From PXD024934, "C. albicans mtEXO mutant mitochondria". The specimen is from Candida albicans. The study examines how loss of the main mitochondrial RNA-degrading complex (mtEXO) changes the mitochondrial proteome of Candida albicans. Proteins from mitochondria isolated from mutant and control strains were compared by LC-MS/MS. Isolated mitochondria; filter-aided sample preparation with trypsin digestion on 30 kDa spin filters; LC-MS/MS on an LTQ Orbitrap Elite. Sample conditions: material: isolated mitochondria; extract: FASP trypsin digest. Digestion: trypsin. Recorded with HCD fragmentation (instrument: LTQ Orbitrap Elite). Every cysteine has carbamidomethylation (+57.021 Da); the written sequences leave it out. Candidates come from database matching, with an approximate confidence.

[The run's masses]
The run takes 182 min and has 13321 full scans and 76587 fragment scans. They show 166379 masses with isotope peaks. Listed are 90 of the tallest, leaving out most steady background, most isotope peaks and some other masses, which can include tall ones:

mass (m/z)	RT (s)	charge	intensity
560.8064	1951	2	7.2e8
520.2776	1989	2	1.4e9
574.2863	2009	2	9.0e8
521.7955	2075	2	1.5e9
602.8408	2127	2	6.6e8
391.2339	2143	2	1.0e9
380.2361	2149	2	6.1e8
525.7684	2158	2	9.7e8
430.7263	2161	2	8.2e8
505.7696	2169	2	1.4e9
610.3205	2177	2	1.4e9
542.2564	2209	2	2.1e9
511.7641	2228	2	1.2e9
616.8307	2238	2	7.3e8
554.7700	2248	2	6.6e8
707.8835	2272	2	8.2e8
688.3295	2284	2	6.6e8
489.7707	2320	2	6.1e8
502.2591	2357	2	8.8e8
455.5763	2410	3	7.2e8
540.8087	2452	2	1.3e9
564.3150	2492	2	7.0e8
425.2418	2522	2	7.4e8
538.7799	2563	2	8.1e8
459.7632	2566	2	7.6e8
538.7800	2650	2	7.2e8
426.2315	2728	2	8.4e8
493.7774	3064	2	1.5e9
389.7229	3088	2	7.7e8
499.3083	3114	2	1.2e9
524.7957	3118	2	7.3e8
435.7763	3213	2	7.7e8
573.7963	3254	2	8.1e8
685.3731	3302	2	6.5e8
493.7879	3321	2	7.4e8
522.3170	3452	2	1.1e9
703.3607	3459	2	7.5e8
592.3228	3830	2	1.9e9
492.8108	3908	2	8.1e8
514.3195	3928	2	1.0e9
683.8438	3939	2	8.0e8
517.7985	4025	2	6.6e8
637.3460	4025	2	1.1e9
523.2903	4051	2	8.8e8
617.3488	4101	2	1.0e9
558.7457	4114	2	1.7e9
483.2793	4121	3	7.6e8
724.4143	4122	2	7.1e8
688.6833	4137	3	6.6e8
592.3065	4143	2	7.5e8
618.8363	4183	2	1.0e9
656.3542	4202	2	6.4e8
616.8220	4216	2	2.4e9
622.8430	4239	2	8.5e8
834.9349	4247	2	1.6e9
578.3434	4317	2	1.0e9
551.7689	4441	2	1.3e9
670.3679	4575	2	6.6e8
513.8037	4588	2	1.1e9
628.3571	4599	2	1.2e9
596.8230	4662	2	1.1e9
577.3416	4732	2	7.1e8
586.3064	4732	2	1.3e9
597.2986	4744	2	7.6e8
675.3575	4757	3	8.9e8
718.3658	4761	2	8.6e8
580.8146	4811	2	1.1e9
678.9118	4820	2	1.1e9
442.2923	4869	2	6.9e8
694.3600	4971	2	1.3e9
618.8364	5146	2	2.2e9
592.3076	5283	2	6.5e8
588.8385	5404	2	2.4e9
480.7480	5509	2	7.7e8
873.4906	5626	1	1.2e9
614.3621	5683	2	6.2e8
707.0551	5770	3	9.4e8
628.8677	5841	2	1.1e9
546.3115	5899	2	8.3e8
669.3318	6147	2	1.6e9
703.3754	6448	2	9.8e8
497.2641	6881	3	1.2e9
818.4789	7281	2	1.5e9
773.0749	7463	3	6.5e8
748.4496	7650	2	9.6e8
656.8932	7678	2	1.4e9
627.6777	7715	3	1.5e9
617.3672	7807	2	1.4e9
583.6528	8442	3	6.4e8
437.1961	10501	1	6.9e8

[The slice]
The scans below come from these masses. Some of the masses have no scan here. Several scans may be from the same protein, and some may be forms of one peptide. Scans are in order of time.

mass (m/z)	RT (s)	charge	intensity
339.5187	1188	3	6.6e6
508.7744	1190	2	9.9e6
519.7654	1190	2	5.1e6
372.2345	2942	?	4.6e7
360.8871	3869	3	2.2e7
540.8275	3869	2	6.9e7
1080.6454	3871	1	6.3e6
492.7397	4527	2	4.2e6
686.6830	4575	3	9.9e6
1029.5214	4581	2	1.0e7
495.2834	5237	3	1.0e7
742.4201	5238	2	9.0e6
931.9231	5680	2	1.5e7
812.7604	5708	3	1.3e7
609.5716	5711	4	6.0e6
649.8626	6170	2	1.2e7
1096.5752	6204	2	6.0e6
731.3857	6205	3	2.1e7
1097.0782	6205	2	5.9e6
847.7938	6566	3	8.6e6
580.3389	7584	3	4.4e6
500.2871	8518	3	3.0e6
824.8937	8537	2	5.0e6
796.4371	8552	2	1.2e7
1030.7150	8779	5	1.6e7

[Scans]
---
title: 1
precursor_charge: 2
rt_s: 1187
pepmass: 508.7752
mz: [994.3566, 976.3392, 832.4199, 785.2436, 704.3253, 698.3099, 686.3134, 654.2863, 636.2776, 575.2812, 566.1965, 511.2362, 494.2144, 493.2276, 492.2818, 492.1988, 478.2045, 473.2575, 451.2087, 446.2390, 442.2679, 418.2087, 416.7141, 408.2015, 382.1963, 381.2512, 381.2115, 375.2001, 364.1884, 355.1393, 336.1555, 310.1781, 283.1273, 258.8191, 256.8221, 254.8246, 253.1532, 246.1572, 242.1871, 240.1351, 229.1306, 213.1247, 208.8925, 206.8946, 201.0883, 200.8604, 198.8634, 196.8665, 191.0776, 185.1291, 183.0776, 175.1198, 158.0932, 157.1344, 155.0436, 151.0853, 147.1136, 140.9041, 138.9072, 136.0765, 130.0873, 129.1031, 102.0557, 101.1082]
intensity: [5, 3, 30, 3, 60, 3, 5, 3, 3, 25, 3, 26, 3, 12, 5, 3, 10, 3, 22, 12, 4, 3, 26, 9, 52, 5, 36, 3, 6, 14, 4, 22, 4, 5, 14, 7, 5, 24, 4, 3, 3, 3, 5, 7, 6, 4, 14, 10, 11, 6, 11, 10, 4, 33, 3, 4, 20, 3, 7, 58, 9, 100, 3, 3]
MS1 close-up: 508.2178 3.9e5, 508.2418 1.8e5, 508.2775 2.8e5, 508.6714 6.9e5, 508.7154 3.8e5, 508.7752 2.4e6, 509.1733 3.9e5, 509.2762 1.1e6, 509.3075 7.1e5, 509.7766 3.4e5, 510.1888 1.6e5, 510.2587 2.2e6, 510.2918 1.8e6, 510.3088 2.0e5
Best candidate: ALKEEAEAR (high, 99%)
Explained peaks:
y(6) 704.3253
a(2) 157.1344
y(7) 832.4199
y(7) 2+ 416.7141
y(5) 575.2812
y(2) 246.1572
y(4) 446.2390
y(1) 175.1198
y(7)-NH3 2+ 408.2015
b(2) 185.1291
y(6)-H2O 686.3134
b(4) 442.2679
y(1)-NH3 158.0932
y(2)-NH3 229.1306
y(3) 375.2001
y(8) 2+ 473.2575
b(4)-NH3 2+ 213.1247
imm E 102.0557
imm K 101.1082

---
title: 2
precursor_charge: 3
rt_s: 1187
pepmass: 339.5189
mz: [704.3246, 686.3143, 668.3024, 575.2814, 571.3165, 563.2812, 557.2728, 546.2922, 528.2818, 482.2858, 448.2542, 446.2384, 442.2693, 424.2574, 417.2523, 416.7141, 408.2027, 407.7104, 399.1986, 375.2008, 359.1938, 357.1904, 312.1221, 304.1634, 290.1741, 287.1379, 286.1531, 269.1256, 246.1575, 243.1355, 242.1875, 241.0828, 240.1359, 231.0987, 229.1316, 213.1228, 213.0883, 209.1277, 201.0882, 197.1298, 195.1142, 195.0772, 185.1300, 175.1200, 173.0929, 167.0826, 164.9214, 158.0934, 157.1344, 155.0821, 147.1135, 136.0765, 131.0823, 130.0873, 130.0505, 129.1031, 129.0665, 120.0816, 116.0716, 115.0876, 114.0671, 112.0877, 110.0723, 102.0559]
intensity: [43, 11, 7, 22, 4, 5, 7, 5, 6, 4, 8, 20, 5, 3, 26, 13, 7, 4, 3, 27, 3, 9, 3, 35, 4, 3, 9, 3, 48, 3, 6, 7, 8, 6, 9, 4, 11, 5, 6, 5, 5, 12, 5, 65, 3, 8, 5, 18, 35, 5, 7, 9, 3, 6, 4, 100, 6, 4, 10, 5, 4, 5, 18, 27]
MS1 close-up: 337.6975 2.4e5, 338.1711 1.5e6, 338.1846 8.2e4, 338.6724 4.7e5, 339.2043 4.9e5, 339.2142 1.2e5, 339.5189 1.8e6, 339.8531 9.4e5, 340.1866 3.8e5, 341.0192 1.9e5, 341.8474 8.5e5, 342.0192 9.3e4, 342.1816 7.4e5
Same neutral mass as scan 1, in a different charge state and at about the same time. The peaks in common include that scan's b(4), y(1), y(2), y(3), y(4), y(5), y(6) and y(7) 2+.
Best candidate: ALKEEAEAR (high, 99%)
Explained peaks:
y(1) 175.1200
y(2) 246.1575
y(6) 704.3246
a(2) 157.1344
y(3) 375.2008
imm E 102.0559
y(5) 575.2814
y(4) 446.2384
y(1)-NH3 158.0934
y(7) 2+ 416.7141
y(6)-H2O 686.3143
y(3)-H2O 357.1904
y(2)-NH3 229.1316
y(5)-H2O 557.2728
y(7)-NH3 2+ 408.2027
internal LK 242.1875
internal EA 201.0882
b(2) 185.1300
imm R-NH3 112.0877
b(4) 442.2693
b(5) 571.3165
b(4)-NH3 2+ 213.1228
y(7)-H2O 2+ 407.7104
b(4)-H2O 424.2574
internal EA-CO 173.0929

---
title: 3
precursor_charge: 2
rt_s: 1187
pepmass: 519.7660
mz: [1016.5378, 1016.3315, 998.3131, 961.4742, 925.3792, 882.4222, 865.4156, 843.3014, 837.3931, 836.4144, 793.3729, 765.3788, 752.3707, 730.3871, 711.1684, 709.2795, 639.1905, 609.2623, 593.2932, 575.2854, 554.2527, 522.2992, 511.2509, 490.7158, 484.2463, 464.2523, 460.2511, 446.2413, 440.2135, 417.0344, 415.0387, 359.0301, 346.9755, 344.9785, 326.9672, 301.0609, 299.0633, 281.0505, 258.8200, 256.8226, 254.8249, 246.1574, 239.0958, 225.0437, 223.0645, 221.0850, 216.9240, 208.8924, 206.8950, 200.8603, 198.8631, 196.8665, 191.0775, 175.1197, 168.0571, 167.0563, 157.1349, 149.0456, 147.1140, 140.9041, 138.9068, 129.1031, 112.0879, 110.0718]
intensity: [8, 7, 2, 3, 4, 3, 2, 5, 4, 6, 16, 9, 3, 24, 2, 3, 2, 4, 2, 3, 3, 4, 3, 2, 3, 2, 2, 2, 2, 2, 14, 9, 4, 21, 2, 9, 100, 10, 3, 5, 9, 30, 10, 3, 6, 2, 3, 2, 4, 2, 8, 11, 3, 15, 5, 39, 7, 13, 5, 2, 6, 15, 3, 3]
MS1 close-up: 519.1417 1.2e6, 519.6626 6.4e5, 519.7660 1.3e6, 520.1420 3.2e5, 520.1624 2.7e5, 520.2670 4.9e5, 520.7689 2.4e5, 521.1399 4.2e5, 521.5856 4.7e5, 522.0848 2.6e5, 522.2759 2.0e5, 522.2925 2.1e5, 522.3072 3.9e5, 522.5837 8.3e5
Against scan 1, the neutral mass is about 21.98 Da heavier. Shared peaks include scan 1's y(1), y(2), y(4) and y(5). Moved by the same mass, divided by the ion's charge: that scan's b(4) to 464.2523, y(8) 2+ to 484.2463.
Best candidate: ALKEEAEAR plus a sodium ion in place of a proton (+21.982 Da), site not determined (fairly high, 90%)
Explained peaks:
y(2) 246.1574
b(7) 793.3729
y(1) 175.1197
a(7) 765.3788
a(2) 157.1349
y(8) 2+ 484.2463
prec-NH3 2+ 511.2509
y(5) 575.2854
imm R-NH3 112.0879
y(6)-NH3 709.2795
b(5) 593.2932
y(4) 446.2413
b(4) 464.2523

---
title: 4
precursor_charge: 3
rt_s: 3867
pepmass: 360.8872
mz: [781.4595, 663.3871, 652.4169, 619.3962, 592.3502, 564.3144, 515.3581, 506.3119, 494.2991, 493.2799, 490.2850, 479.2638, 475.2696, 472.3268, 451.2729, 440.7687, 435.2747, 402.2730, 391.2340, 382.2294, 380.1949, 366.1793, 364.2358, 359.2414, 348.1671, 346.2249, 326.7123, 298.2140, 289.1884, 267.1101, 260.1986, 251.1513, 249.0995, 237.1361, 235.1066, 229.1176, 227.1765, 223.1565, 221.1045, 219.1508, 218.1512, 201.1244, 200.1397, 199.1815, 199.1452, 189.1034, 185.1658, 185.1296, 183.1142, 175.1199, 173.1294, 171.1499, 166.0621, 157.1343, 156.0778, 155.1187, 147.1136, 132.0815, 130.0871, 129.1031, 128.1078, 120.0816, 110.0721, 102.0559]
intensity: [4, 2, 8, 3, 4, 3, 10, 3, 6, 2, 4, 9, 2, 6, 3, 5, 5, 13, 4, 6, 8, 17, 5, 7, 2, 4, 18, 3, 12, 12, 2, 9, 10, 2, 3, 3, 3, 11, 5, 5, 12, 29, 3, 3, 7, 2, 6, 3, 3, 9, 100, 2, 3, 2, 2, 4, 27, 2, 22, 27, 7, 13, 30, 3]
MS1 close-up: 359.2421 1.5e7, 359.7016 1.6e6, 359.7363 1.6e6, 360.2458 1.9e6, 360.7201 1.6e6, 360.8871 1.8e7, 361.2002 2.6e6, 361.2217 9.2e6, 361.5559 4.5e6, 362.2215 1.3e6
Best candidate: SLVEHIIAAK (high, 99%)
Explained peaks:
a(2) 173.1294
imm H 110.0721
b(2) 201.1244
y(1)-H2O 129.1031
y(1) 147.1136
y(1)-NH3 130.0871
y(6) 2+ 326.7123
internal VEH 366.1793
y(4) 402.2730
y(3) 289.1884
internal EH 267.1101
y(2) 218.1512
internal HI-CO 223.1565
y(5) 515.3581
internal EH-H2O 249.0995
internal HI 251.1513
internal LVEH 479.2638
y(6) 652.4169
internal EHI 380.1949
y(7)-H2O 2+ 382.2294
y(8) 2+ 440.7687
internal HIIA 435.2747
internal HII 364.2358
y(7) 781.4595
y(7) 2+ 391.2340
imm E 102.0559
internal VE 229.1176
internal II 227.1765
internal IIA 298.2140
y(2)-H2O 200.1397
internal II-CO 199.1815
internal IA 185.1296
b(2)-H2O 183.1142
internal IA-CO 157.1343
internal VEH-H2O 348.1671
internal EHII 493.2799

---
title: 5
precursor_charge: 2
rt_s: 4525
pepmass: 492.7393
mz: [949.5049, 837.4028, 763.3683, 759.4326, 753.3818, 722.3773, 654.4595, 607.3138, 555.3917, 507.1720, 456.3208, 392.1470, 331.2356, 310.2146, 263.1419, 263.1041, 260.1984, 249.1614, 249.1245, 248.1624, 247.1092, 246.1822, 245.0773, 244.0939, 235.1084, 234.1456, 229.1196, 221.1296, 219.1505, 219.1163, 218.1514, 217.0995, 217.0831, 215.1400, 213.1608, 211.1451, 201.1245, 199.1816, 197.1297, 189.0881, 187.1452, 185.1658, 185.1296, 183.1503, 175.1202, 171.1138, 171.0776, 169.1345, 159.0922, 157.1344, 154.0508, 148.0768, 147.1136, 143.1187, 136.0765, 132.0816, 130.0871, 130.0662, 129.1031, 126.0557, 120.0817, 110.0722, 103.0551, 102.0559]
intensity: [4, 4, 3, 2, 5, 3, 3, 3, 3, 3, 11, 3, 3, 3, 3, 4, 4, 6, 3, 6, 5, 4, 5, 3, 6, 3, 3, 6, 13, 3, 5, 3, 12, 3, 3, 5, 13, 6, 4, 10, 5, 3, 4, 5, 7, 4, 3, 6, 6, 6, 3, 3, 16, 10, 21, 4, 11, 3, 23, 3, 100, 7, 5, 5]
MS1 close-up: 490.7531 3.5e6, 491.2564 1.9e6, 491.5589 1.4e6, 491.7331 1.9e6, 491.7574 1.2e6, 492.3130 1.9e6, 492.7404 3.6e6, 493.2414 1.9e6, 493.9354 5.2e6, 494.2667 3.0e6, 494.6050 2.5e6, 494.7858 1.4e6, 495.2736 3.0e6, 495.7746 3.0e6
Best candidate: FDEFDIAK (high, 99%)
Explained peaks:
imm F 120.0817
y(1)-H2O 129.1031
y(1) 147.1136
y(2)-NH3 201.1245
y(1)-NH3 130.0871
a(2) 235.1084
y(2) 218.1514
imm E 102.0559
b(2) 263.1041
y(7) 837.4028
internal DEFD 507.1720
y(3) 331.2356
b(3) 392.1470
y(6) 722.3773

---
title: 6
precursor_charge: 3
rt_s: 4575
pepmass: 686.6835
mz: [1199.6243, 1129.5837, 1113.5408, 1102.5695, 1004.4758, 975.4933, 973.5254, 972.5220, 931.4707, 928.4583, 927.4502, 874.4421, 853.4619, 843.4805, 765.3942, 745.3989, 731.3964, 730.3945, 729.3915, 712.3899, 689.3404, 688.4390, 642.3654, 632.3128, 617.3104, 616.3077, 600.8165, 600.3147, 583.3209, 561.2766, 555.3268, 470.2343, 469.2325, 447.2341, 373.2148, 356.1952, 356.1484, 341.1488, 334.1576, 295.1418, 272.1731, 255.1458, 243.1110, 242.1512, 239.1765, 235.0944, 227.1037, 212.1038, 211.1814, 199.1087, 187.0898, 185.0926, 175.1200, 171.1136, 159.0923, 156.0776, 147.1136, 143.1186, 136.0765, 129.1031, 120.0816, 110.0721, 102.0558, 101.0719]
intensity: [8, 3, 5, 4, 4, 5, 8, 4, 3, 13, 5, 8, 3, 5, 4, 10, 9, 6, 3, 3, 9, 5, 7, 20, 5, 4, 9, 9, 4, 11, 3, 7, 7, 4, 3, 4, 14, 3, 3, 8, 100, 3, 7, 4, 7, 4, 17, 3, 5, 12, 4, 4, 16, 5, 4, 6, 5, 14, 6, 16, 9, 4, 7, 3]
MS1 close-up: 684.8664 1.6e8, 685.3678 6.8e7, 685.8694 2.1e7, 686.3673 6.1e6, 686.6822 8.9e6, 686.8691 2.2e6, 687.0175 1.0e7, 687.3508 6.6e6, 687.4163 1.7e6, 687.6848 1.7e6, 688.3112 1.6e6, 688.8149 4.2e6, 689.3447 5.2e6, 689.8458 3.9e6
Best candidate: KVWLDPNETTEIANANSR (high, 99%)
Explained peaks:
y(6) 632.3128
y(1) 175.1200
y(5) 561.2766
y(7) 745.3989
y(8) 874.4421
b(5) 642.3654
imm E 102.0558
y(9) 975.4933
y(4) 447.2341
imm W 159.0923
b(7) 853.4619

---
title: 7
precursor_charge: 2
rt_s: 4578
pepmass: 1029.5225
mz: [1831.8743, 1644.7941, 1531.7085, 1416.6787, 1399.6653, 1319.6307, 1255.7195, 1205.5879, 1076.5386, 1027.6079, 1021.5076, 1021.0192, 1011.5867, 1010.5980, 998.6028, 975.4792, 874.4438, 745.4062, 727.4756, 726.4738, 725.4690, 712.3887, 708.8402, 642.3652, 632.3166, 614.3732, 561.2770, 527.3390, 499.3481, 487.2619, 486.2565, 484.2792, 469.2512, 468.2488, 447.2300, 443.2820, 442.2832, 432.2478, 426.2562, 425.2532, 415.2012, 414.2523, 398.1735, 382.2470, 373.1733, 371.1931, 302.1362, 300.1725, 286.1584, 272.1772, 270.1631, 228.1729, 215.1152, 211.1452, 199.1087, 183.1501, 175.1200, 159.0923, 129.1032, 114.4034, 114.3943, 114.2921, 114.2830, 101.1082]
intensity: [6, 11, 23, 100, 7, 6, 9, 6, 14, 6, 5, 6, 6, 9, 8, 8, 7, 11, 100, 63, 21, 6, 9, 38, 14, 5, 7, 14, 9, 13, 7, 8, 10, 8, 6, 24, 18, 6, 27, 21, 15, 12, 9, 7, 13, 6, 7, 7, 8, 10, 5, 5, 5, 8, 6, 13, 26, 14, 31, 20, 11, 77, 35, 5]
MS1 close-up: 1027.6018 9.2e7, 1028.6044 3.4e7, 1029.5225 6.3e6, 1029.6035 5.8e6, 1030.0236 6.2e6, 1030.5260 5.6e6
Same neutral mass as scan 6, at another charge and at about the same time. Shared peaks include scan 6's b(5), y(1), y(4), y(5), y(6), y(7) and y(8).
Best candidate: KVWLDPNETTEIANANSR (high, 99%)
Explained peaks:
y(13) 1416.6787
b(5) 642.3652
y(1) 175.1200
y(14) 1531.7085
internal WLD 415.2012
y(6) 632.3166
imm W 159.0923
y(10) 1076.5386
b(4) 527.3390
b(3) 414.2523
y(7) 745.4062
y(15) 1644.7941
y(13) 2+ 708.8402
b(2)-NH3 211.1452
y(13)-NH3 1399.6653
y(5) 561.2770
y(8) 874.4438
y(11) 1205.5879
prec-NH3 2+ 1021.0192
y(12) 1319.6307
y(4) 447.2300
a(5) 614.3732
a(1) 101.1082
b(2) 228.1729

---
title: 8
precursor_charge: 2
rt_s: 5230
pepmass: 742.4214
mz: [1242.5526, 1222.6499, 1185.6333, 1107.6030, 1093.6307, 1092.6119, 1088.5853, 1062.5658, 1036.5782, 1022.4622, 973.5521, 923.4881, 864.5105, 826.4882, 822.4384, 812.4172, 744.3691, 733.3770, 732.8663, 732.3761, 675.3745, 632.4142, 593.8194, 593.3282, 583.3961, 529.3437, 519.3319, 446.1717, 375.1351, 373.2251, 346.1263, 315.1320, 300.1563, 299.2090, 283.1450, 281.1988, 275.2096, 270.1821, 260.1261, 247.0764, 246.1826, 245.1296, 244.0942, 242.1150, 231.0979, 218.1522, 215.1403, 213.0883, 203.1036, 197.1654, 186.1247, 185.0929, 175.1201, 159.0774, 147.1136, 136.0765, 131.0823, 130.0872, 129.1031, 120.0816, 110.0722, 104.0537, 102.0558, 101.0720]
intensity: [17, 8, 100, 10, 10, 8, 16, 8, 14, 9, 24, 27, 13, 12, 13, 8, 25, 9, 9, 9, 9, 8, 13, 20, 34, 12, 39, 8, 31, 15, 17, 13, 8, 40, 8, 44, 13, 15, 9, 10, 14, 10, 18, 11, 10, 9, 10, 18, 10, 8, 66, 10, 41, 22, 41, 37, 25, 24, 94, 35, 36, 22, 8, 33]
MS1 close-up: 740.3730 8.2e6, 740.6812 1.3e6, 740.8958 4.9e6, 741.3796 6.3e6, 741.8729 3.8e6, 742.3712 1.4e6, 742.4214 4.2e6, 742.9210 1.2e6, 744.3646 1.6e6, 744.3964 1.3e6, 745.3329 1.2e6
Best candidate: GKLPDFNEPVVLR (high, 99%)
Explained peaks:
y(10) 1185.6333
b(2) 186.1247
b(3)-H2O 281.1988
y(1) 175.1201
b(3) 299.2090
imm F 120.0816
y(5) 583.3961
y(8) 973.5521
y(9) 1088.5853
y(7) 826.4882
imm E 102.0558

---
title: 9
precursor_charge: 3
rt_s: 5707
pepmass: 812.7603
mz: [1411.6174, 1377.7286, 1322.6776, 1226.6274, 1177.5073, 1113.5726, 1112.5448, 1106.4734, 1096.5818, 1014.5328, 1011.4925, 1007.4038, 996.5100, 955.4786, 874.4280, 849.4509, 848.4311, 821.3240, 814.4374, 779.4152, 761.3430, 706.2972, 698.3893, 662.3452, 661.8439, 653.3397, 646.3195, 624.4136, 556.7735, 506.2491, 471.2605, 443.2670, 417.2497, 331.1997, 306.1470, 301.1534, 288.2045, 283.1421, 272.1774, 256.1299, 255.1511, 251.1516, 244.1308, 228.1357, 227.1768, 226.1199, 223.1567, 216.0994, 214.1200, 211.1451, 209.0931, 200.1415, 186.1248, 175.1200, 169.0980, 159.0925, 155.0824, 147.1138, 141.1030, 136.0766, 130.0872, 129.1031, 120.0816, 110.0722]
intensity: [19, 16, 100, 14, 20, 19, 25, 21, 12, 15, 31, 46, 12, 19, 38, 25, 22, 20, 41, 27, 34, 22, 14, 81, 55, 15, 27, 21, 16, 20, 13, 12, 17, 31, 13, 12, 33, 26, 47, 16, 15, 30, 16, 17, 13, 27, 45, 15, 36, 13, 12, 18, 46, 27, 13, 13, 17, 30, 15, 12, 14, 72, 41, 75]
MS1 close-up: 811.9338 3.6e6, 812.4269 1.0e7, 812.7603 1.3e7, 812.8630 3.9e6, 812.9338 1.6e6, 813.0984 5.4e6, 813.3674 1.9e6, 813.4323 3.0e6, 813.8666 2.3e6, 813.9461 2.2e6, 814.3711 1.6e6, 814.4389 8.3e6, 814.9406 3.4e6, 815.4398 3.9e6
Best candidate: DKGGINITNTVPLTHLDNDEIR via the M+1 peak (high, 99%)
Explained peaks:
y(11) 1322.6776
y(11) 2+ isotope 662.3452
imm H 110.0722
y(11) 2+ 661.8439
y(7) 874.4280
y(6) 761.3430
y(2) 288.2045
y(8) 1011.4925
b(2)-H2O 226.1199
y(1) 175.1200
y(5) 646.3195
b(3)-H2O 283.1421
y(9) 1112.5448
y(8) 2+ 506.2491
internal GGI 228.1357
y(3) 417.2497
b(2) 244.1308
y(9) 2+ 556.7735
b(10) 1014.5328
y(11)-NH3 2+ 653.3397
b(7) 698.3893
b(5) 471.2605
b(3) 301.1534
y(20) 2+ 1096.5818
b(10)-H2O 996.5100
a(5) 443.2670

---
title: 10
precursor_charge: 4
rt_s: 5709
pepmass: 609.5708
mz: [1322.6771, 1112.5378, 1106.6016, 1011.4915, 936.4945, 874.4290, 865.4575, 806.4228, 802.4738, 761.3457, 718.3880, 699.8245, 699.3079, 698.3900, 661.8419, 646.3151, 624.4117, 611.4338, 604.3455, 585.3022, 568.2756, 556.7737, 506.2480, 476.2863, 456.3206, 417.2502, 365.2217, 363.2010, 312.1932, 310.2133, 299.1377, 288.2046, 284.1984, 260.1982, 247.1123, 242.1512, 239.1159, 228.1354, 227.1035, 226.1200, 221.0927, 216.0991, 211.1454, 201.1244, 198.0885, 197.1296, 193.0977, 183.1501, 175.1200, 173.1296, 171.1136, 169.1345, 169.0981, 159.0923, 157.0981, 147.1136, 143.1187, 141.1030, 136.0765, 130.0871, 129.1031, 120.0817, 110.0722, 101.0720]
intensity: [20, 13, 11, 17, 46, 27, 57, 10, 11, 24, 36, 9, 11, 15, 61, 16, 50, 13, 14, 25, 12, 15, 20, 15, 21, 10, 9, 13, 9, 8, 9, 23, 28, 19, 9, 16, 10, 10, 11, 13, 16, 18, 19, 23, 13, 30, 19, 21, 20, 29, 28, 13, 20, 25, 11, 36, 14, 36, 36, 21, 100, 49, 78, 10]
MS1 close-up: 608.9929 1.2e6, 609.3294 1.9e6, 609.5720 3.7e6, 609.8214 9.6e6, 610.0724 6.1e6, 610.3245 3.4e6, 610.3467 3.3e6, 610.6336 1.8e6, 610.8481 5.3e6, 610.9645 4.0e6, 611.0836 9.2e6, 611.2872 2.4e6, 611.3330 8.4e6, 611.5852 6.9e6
Best candidate: DKGGINITNTVPLTHLDNDEIR (high, 99%)
Explained peaks:
imm H 110.0722
y(11) 2+ 661.8419
y(7) 874.4290
b(6) 585.3022
y(6) 761.3457
y(2) 288.2046
y(8) 2+ 506.2480
y(11) 1322.6771
y(1) 175.1200
y(8) 1011.4915
y(5) 646.3151
b(7) 698.3900
y(9) 2+ 556.7737
b(2)-H2O 226.1200
y(9) 1112.5378
b(6)-NH3 568.2756
b(2)-NH3 227.1035
y(3) 417.2502
internal GGI 228.1354
internal PLT 312.1932
internal VPL 310.2133

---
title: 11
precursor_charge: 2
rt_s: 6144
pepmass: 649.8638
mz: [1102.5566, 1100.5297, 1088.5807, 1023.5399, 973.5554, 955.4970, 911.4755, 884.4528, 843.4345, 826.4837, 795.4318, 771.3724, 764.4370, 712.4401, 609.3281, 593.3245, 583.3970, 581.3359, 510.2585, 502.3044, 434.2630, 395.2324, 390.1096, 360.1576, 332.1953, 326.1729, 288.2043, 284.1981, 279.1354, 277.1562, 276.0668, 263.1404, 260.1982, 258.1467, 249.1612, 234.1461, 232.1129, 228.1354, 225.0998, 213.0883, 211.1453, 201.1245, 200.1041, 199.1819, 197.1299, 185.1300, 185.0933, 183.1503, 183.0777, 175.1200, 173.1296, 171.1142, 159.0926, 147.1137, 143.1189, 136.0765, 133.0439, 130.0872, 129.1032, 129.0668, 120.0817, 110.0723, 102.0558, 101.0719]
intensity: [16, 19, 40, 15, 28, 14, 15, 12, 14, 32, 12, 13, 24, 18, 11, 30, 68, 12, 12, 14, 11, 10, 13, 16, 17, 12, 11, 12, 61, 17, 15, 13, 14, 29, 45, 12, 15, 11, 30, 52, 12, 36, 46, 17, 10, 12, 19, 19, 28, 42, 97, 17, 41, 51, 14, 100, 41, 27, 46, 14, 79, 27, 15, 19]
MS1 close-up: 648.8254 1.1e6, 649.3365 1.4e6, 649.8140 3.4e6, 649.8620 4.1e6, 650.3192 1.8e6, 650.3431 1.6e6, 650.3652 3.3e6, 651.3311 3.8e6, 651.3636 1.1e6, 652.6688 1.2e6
Relative to scan 8, the neutral mass is about 185.12 Da lighter. Shared peaks include scan 8's y(1), y(5), y(7), y(8) and y(9).
Best candidate: LPDFNEPVVLR (high, 99%)
Explained peaks:
imm F 120.0817
y(5) 583.3970
y(1) 175.1200
y(9) 1088.5807
y(7) 826.4837
y(10) 2+ 593.3245
y(8) 973.5554
a(2) 183.1503
y(6) 712.4401
internal PDF 360.1576
imm E 102.0558
b(2) 211.1453
b(3) 326.1729
y(2) 288.2043

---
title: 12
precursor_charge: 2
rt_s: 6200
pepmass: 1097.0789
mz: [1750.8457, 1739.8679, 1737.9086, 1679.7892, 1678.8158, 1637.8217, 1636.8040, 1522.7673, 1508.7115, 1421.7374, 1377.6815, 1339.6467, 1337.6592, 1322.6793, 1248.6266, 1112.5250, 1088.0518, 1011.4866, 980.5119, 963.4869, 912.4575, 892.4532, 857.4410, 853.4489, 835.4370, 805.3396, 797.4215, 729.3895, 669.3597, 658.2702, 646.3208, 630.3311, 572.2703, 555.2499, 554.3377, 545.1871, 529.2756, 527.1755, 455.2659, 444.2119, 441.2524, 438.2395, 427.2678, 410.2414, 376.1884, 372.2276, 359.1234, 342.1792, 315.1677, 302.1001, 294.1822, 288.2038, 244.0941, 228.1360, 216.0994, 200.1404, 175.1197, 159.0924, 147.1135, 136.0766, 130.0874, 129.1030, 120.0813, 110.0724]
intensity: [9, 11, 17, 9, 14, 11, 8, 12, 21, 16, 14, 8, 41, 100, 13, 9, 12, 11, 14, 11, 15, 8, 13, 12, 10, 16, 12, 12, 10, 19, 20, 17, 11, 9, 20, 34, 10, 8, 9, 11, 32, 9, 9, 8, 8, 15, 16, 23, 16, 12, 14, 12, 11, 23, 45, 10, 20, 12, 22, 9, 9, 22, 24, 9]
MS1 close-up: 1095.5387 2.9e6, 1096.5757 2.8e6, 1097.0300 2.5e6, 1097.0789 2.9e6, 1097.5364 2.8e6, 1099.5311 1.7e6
Best candidate: GGINITNTVPLTHLDNDEIR via the M+1 peak (fairly high, 90%); alternatively GGINITN(+0.98)TVPLTHLDNDEIR (very low, 5%)
Explained peaks under the best match:
y(11) 1322.6793
b(3) 228.1360
b(4) 342.1792
y(5) 646.3208
y(1) 175.1197
y(15) 1737.9086
internal NTV 315.1677
y(12) 1421.7374
internal NDE 359.1234
prec-NH3 2+ 1088.0518
b(9)-NH3 853.4489
y(13) 1522.7673
y(2) 288.2038
y(8) 1011.4866
a(3) 200.1404
imm H 110.0724
b(5) 455.2659
b(5)-NH3 438.2395
a(5) 427.2678
y(9) 1112.5250
y(14) 1636.8040

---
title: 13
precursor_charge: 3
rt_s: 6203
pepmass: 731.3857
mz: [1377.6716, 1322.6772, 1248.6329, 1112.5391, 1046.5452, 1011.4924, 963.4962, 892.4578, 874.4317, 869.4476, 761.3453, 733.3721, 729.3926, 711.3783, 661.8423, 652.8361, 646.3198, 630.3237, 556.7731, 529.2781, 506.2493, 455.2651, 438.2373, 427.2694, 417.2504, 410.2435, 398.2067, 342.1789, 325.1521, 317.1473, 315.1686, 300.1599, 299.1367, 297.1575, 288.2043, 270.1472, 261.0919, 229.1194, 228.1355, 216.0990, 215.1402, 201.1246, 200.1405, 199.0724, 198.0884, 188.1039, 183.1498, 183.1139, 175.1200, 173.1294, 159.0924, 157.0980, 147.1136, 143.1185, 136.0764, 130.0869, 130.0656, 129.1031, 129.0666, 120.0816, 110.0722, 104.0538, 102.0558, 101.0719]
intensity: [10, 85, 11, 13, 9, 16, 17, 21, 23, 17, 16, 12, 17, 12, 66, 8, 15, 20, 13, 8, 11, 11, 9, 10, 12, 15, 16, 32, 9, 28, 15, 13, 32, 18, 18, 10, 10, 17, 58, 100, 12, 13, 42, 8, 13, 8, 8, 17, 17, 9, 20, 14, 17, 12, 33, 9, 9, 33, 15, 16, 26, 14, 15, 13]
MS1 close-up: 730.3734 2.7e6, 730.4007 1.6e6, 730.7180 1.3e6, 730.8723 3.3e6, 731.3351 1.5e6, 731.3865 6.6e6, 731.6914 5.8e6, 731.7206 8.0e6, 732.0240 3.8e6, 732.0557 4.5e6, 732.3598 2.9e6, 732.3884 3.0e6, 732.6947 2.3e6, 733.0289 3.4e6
Relative to scan 10, the neutral mass is about 243.12 Da lighter. The peaks in common include that scan's y(6), y(7), y(8), y(8) 2+, y(9), y(9) 2+, y(11) and y(11) 2+. Shifted by that mass: scan 10's b(6) to 342.1789 (b(4) here), b(7) to 455.2651 (b(5) here).
Best candidate: GGINITNTVPLTHLDNDEIR (high, 99%)
Explained peaks:
internal TN 216.0990
y(11) 1322.6772
y(11) 2+ 661.8423
b(3) 228.1355
a(3) 200.1405
internal TNT-H2O 299.1367
b(4) 342.1789
internal TNT 317.1473
imm H 110.0722
y(7) 874.4317
internal NTV-H2O 297.1575
y(2) 288.2043
internal LD 229.1194
internal TV-H2O 183.1139
y(1) 175.1200
y(15) 2+ 869.4476
y(8) 1011.4924
y(6) 761.3453
internal NTV 315.1686
imm E 102.0558
y(5) 646.3198
y(9) 1112.5391
internal TN-H2O 198.0884
internal TV 201.1246
y(9) 2+ 556.7731
y(12) 2+ 711.3783
internal IT 215.1402
y(3) 417.2504
b(5) 455.2651
y(8) 2+ 506.2493
a(5) 427.2694
b(4)-NH3 325.1521
internal TV-CO 173.1294
b(5)-NH3 438.2373
y(11)-H2O 2+ 652.8361
internal TN-CO 188.1039

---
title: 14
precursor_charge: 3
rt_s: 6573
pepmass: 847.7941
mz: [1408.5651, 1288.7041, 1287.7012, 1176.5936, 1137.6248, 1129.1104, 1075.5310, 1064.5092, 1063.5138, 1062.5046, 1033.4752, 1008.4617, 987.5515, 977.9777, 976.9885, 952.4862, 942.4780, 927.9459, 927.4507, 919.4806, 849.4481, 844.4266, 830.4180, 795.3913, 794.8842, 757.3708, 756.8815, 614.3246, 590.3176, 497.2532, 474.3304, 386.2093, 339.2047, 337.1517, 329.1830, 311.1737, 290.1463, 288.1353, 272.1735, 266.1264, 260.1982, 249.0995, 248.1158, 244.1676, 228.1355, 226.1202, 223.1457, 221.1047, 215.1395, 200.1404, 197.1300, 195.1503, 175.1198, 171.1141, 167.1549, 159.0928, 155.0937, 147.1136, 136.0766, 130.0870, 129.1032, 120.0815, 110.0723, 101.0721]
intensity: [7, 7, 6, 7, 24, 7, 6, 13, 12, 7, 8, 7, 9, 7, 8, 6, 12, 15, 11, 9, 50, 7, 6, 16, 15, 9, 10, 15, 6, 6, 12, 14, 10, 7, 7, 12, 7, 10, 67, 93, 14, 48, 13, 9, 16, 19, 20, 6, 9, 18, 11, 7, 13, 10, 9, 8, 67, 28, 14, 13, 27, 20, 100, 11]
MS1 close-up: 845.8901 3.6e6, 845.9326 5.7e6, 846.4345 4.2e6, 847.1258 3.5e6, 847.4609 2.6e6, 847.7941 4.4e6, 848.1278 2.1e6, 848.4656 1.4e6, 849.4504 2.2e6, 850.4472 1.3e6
Best candidate: HQPQIVGLNHQLEDEDVITILK via the M+2 peak (fairly high, 90%)
Explained peaks:
imm H 110.0723
b(2) 266.1264
b(2)-NH3 249.0995
y(1) 147.1136
y(1)-H2O 129.1032
y(20) 2+ 1137.6248
b(16) 2+ isotope 927.9459
y(2) 260.1982
y(1)-NH3 130.0870
b(2)-H2O 248.1158
y(4) 474.3304
b(16) 2+ 927.4507
imm Q 101.0721
internal PQI 339.2047
b(9) 987.5515
b(17) 2+ 976.9885
y(20)-NH3 2+ 1129.1104
y(11) isotope 1288.7041
b(19)-NH3 2+ 1075.5310
y(11) 1287.7012

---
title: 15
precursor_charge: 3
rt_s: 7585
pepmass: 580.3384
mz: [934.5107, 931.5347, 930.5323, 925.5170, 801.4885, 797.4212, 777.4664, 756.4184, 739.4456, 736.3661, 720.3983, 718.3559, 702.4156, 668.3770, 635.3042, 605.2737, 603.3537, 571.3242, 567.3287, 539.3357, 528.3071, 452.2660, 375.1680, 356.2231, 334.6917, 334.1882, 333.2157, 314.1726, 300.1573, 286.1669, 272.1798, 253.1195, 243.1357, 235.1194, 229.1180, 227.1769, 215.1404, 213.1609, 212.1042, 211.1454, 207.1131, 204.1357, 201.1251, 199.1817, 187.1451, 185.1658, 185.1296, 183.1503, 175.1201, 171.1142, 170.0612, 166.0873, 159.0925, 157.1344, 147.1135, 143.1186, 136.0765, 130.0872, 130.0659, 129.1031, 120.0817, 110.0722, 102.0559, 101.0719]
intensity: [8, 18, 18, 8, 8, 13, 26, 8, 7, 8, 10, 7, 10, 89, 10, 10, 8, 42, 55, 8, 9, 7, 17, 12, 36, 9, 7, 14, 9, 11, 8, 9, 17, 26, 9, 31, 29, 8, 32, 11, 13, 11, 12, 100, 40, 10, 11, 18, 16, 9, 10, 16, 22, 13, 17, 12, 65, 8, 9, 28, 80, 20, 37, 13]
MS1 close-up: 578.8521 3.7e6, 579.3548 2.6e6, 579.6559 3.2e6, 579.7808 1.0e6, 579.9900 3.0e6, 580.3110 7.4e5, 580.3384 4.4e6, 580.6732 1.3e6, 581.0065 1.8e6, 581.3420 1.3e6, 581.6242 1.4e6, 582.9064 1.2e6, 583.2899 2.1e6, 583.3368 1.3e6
Best candidate: LIPNYFTLPIPHVSK (fairly high, 90%)
Explained peaks:
a(2) 199.1817
imm F 120.0817
imm Y 136.0765
y(5) 567.3287
b(2) 227.1769
y(1)-H2O 129.1031
y(7) 777.4664
imm H 110.0722
internal PNY 375.1680
y(1) 147.1135
internal PHV 334.1882
y(1)-NH3 130.0872
internal PNYFTL 736.3661
y(4)-H2O 452.2660
y(3) 333.2157
Likely co-fragmented peptide: LIEVVSDLLR (2+, m/z 578.85): y(1) 175.1201, b(3) 356.2231, y(5) 603.3537, y(6) 702.4156, b(7) 756.4184, y(7) 801.4885, y(8) 930.5323

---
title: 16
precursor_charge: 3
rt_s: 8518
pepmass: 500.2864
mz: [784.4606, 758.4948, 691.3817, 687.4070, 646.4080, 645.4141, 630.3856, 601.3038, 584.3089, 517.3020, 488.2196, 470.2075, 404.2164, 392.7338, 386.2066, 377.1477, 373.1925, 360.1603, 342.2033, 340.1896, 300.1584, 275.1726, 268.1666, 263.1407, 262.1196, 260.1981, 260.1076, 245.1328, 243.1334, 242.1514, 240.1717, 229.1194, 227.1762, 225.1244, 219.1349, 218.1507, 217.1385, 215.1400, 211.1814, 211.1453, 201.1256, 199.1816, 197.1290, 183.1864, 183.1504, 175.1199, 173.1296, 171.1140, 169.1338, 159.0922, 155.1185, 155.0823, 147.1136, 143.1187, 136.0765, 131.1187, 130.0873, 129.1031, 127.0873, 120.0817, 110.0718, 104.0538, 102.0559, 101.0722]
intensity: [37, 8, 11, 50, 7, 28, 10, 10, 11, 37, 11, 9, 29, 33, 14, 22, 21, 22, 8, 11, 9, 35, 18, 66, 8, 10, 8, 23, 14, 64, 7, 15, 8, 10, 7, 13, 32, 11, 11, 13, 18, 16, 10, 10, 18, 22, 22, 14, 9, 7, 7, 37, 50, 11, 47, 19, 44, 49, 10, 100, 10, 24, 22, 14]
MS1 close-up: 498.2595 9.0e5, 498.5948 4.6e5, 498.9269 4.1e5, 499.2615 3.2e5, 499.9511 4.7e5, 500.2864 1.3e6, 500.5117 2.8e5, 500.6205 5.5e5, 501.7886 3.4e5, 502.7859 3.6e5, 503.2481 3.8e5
Best candidate: IQMLDLPGIIEGAK via the M+1 peak (high, 99%)
Explained peaks:
b(2) 242.1514
y(1) 147.1136
y(7) 687.4070
y(1)-H2O 129.1031
y(1)-NH3 130.0873
y(5) 517.3020
y(8) 784.4606
y(3) 275.1726
y(8) 2+ 392.7338
y(4) 404.2164
imm M 104.0538
imm E 102.0559
internal MLD 360.1603
b(3) 373.1925
y(2)-NH3 201.1256
internal LPG 268.1666
imm Q 101.0722
y(4)-H2O 386.2066
y(2) 218.1507
internal QMLD 488.2196
b(2)-NH3 225.1244
y(6) 630.3856
b(5) 601.3038
internal IEG 300.1584
internal LDL 342.2033

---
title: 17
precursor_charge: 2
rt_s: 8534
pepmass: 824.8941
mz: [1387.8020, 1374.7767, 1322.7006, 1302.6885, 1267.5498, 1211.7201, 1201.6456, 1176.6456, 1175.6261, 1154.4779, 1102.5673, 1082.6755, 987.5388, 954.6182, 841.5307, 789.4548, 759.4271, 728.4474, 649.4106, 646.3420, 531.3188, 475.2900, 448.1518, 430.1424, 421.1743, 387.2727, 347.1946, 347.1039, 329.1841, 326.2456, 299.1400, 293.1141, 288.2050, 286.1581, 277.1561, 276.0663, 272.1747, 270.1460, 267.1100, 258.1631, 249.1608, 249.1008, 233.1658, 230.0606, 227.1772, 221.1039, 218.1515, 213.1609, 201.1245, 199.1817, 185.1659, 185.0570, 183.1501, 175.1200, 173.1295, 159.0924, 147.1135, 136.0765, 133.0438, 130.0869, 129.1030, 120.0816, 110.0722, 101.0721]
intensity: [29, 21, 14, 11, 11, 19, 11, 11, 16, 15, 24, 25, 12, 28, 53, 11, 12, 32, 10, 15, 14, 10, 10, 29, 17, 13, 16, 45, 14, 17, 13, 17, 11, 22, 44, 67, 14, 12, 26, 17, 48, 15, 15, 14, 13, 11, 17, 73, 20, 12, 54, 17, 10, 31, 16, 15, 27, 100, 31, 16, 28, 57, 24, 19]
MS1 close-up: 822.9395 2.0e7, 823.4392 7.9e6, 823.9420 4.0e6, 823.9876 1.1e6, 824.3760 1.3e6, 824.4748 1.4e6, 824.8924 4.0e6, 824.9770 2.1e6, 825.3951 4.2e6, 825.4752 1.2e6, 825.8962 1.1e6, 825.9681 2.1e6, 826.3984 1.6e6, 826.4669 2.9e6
Best candidate: CDATVDDLIDAIEAK (high, 99%)
Explained peaks:
b(2) 276.0663
b(3) 347.1039
a(1) 133.0438
b(4)-H2O 430.1424
y(1)-H2O 129.1030
y(1) 147.1135
y(10) 1102.5673
y(2)-NH3 201.1245
y(2) 218.1515
y(1)-NH3 130.0869
y(3) 347.1946
y(6) 646.3420
y(3)-H2O 329.1841
y(5) 531.3188
y(9) 987.5388
y(7) 759.4271
y(12) 1302.6885
y(11) 1201.6456
b(4) 448.1518
Likely co-fragmented peptide: VLLFSDALNTVNTLK (2+, m/z 824.47): b(2) 213.1609, b(3) 326.2456, y(4) 475.2900, y(7) 789.4548, y(11) 1175.6261, y(12) 1322.7006

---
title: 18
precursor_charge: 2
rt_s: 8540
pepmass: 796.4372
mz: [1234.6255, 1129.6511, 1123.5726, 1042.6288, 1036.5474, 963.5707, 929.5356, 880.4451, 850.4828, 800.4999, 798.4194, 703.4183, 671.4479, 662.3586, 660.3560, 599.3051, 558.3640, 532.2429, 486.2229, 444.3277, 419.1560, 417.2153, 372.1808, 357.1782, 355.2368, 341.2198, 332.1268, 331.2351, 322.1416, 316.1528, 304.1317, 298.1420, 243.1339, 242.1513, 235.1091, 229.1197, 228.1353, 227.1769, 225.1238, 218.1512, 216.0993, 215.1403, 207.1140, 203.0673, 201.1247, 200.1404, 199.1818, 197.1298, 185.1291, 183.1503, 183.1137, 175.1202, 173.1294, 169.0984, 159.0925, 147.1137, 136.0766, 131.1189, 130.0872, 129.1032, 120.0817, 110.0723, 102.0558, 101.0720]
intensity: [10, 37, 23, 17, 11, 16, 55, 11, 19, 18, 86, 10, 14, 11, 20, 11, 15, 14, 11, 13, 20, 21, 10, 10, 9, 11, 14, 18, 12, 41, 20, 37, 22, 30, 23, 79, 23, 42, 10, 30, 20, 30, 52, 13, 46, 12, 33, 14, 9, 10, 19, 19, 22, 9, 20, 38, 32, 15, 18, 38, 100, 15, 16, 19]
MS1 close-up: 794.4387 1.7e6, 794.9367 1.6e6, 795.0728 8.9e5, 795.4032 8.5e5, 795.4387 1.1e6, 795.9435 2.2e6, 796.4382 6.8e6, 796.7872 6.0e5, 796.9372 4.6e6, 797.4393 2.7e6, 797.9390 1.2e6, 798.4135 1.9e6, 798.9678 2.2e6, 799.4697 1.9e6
Best candidate: IDSFSIEELNLLAK (high, 99%)
Explained peaks:
imm F 120.0817
b(2) 229.1197
y(8) 929.5356
a(2) 201.1247
b(3) 316.1528
y(1) 147.1137
y(1)-H2O 129.1032
y(10) 1129.6511
b(3)-H2O 298.1420
y(2) 218.1512
internal SFS-H2O 304.1317
y(1)-NH3 130.0872
y(3) 331.2351
y(7) 800.4999
y(9) 1042.6288
imm E 102.0558
y(5) 558.3640
b(5)-H2O 532.2429
y(6) 671.4479
internal SFS 322.1416
y(2)-H2O 200.1404
internal EELN 486.2229
internal LNL 341.2198
internal ELN 357.1782
internal IEE 372.1808

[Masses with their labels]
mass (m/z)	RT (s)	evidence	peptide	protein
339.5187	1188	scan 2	ALKEEAEAR	RPL19A
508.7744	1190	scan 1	ALKEEAEAR	RPL19A
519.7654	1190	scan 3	ALKEEAEAR + a sodium ion in place of a proton (+21.982 Da) (site open)	RPL19A
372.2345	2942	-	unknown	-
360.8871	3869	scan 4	SLVEHIIAAK	RPL19A
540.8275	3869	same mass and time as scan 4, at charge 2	SLVEHIIAAK	RPL19A
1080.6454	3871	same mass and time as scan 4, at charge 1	SLVEHIIAAK	RPL19A
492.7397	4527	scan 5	FDEFDIAK	Lysophosphatidic acid acyltransferase (A0A1D8PD80)
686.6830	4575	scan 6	KVWLDPNETTEIANANSR	RPL19A
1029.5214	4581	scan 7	KVWLDPNETTEIANANSR	RPL19A
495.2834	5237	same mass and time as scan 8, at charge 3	GKLPDFNEPVVLR	DRG1
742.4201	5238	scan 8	GKLPDFNEPVVLR	DRG1
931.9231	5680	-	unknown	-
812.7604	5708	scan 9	DKGGINITNTVPLTHLDNDEIR via the M+1 peak	DRG1
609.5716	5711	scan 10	DKGGINITNTVPLTHLDNDEIR	DRG1
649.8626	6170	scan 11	LPDFNEPVVLR	DRG1
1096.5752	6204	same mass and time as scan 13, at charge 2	GGINITNTVPLTHLDNDEIR	DRG1
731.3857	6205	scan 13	GGINITNTVPLTHLDNDEIR	DRG1
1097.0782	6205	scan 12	GGINITNTVPLTHLDNDEIR via the M+1 peak	DRG1
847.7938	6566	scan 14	HQPQIVGLNHQLEDEDVITILK via the M+2 peak	DRG1
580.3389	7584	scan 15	LIPNYFTLPIPHVSK	Lysophosphatidic acid acyltransferase (A0A1D8PD80)
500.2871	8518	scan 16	IQMLDLPGIIEGAK via the M+1 peak	DRG1
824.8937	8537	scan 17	CDATVDDLIDAIEAK	DRG1
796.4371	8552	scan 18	IDSFSIEELNLLAK	DRG1
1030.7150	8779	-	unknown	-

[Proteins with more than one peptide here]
- Scans 1, 2, 3, 4, 6 and 7: 3 peptides of Large ribosomal subunit protein eL19 (RPL19A, A0A1D8PK40). These scans cover residues 21-38, 137-146 and 154-162 of its 190 residues.
- Scans 5 and 15: 2 peptides of Lysophosphatidic acid acyltransferase (CAALFM_C104110WA, A0A1D8PD80). These scans cover residues 224-238 and 261-268 of its 305 residues.
- Scans 8, 9, 10, 11, 12, 13, 14, 16, 17 and 18: 8 peptides of GTP-binding protein (DRG1, Q5A779). These scans cover residues 113-126, 185-206, 223-237, 251-264, 301-313 and 346-367 of its 368 residues.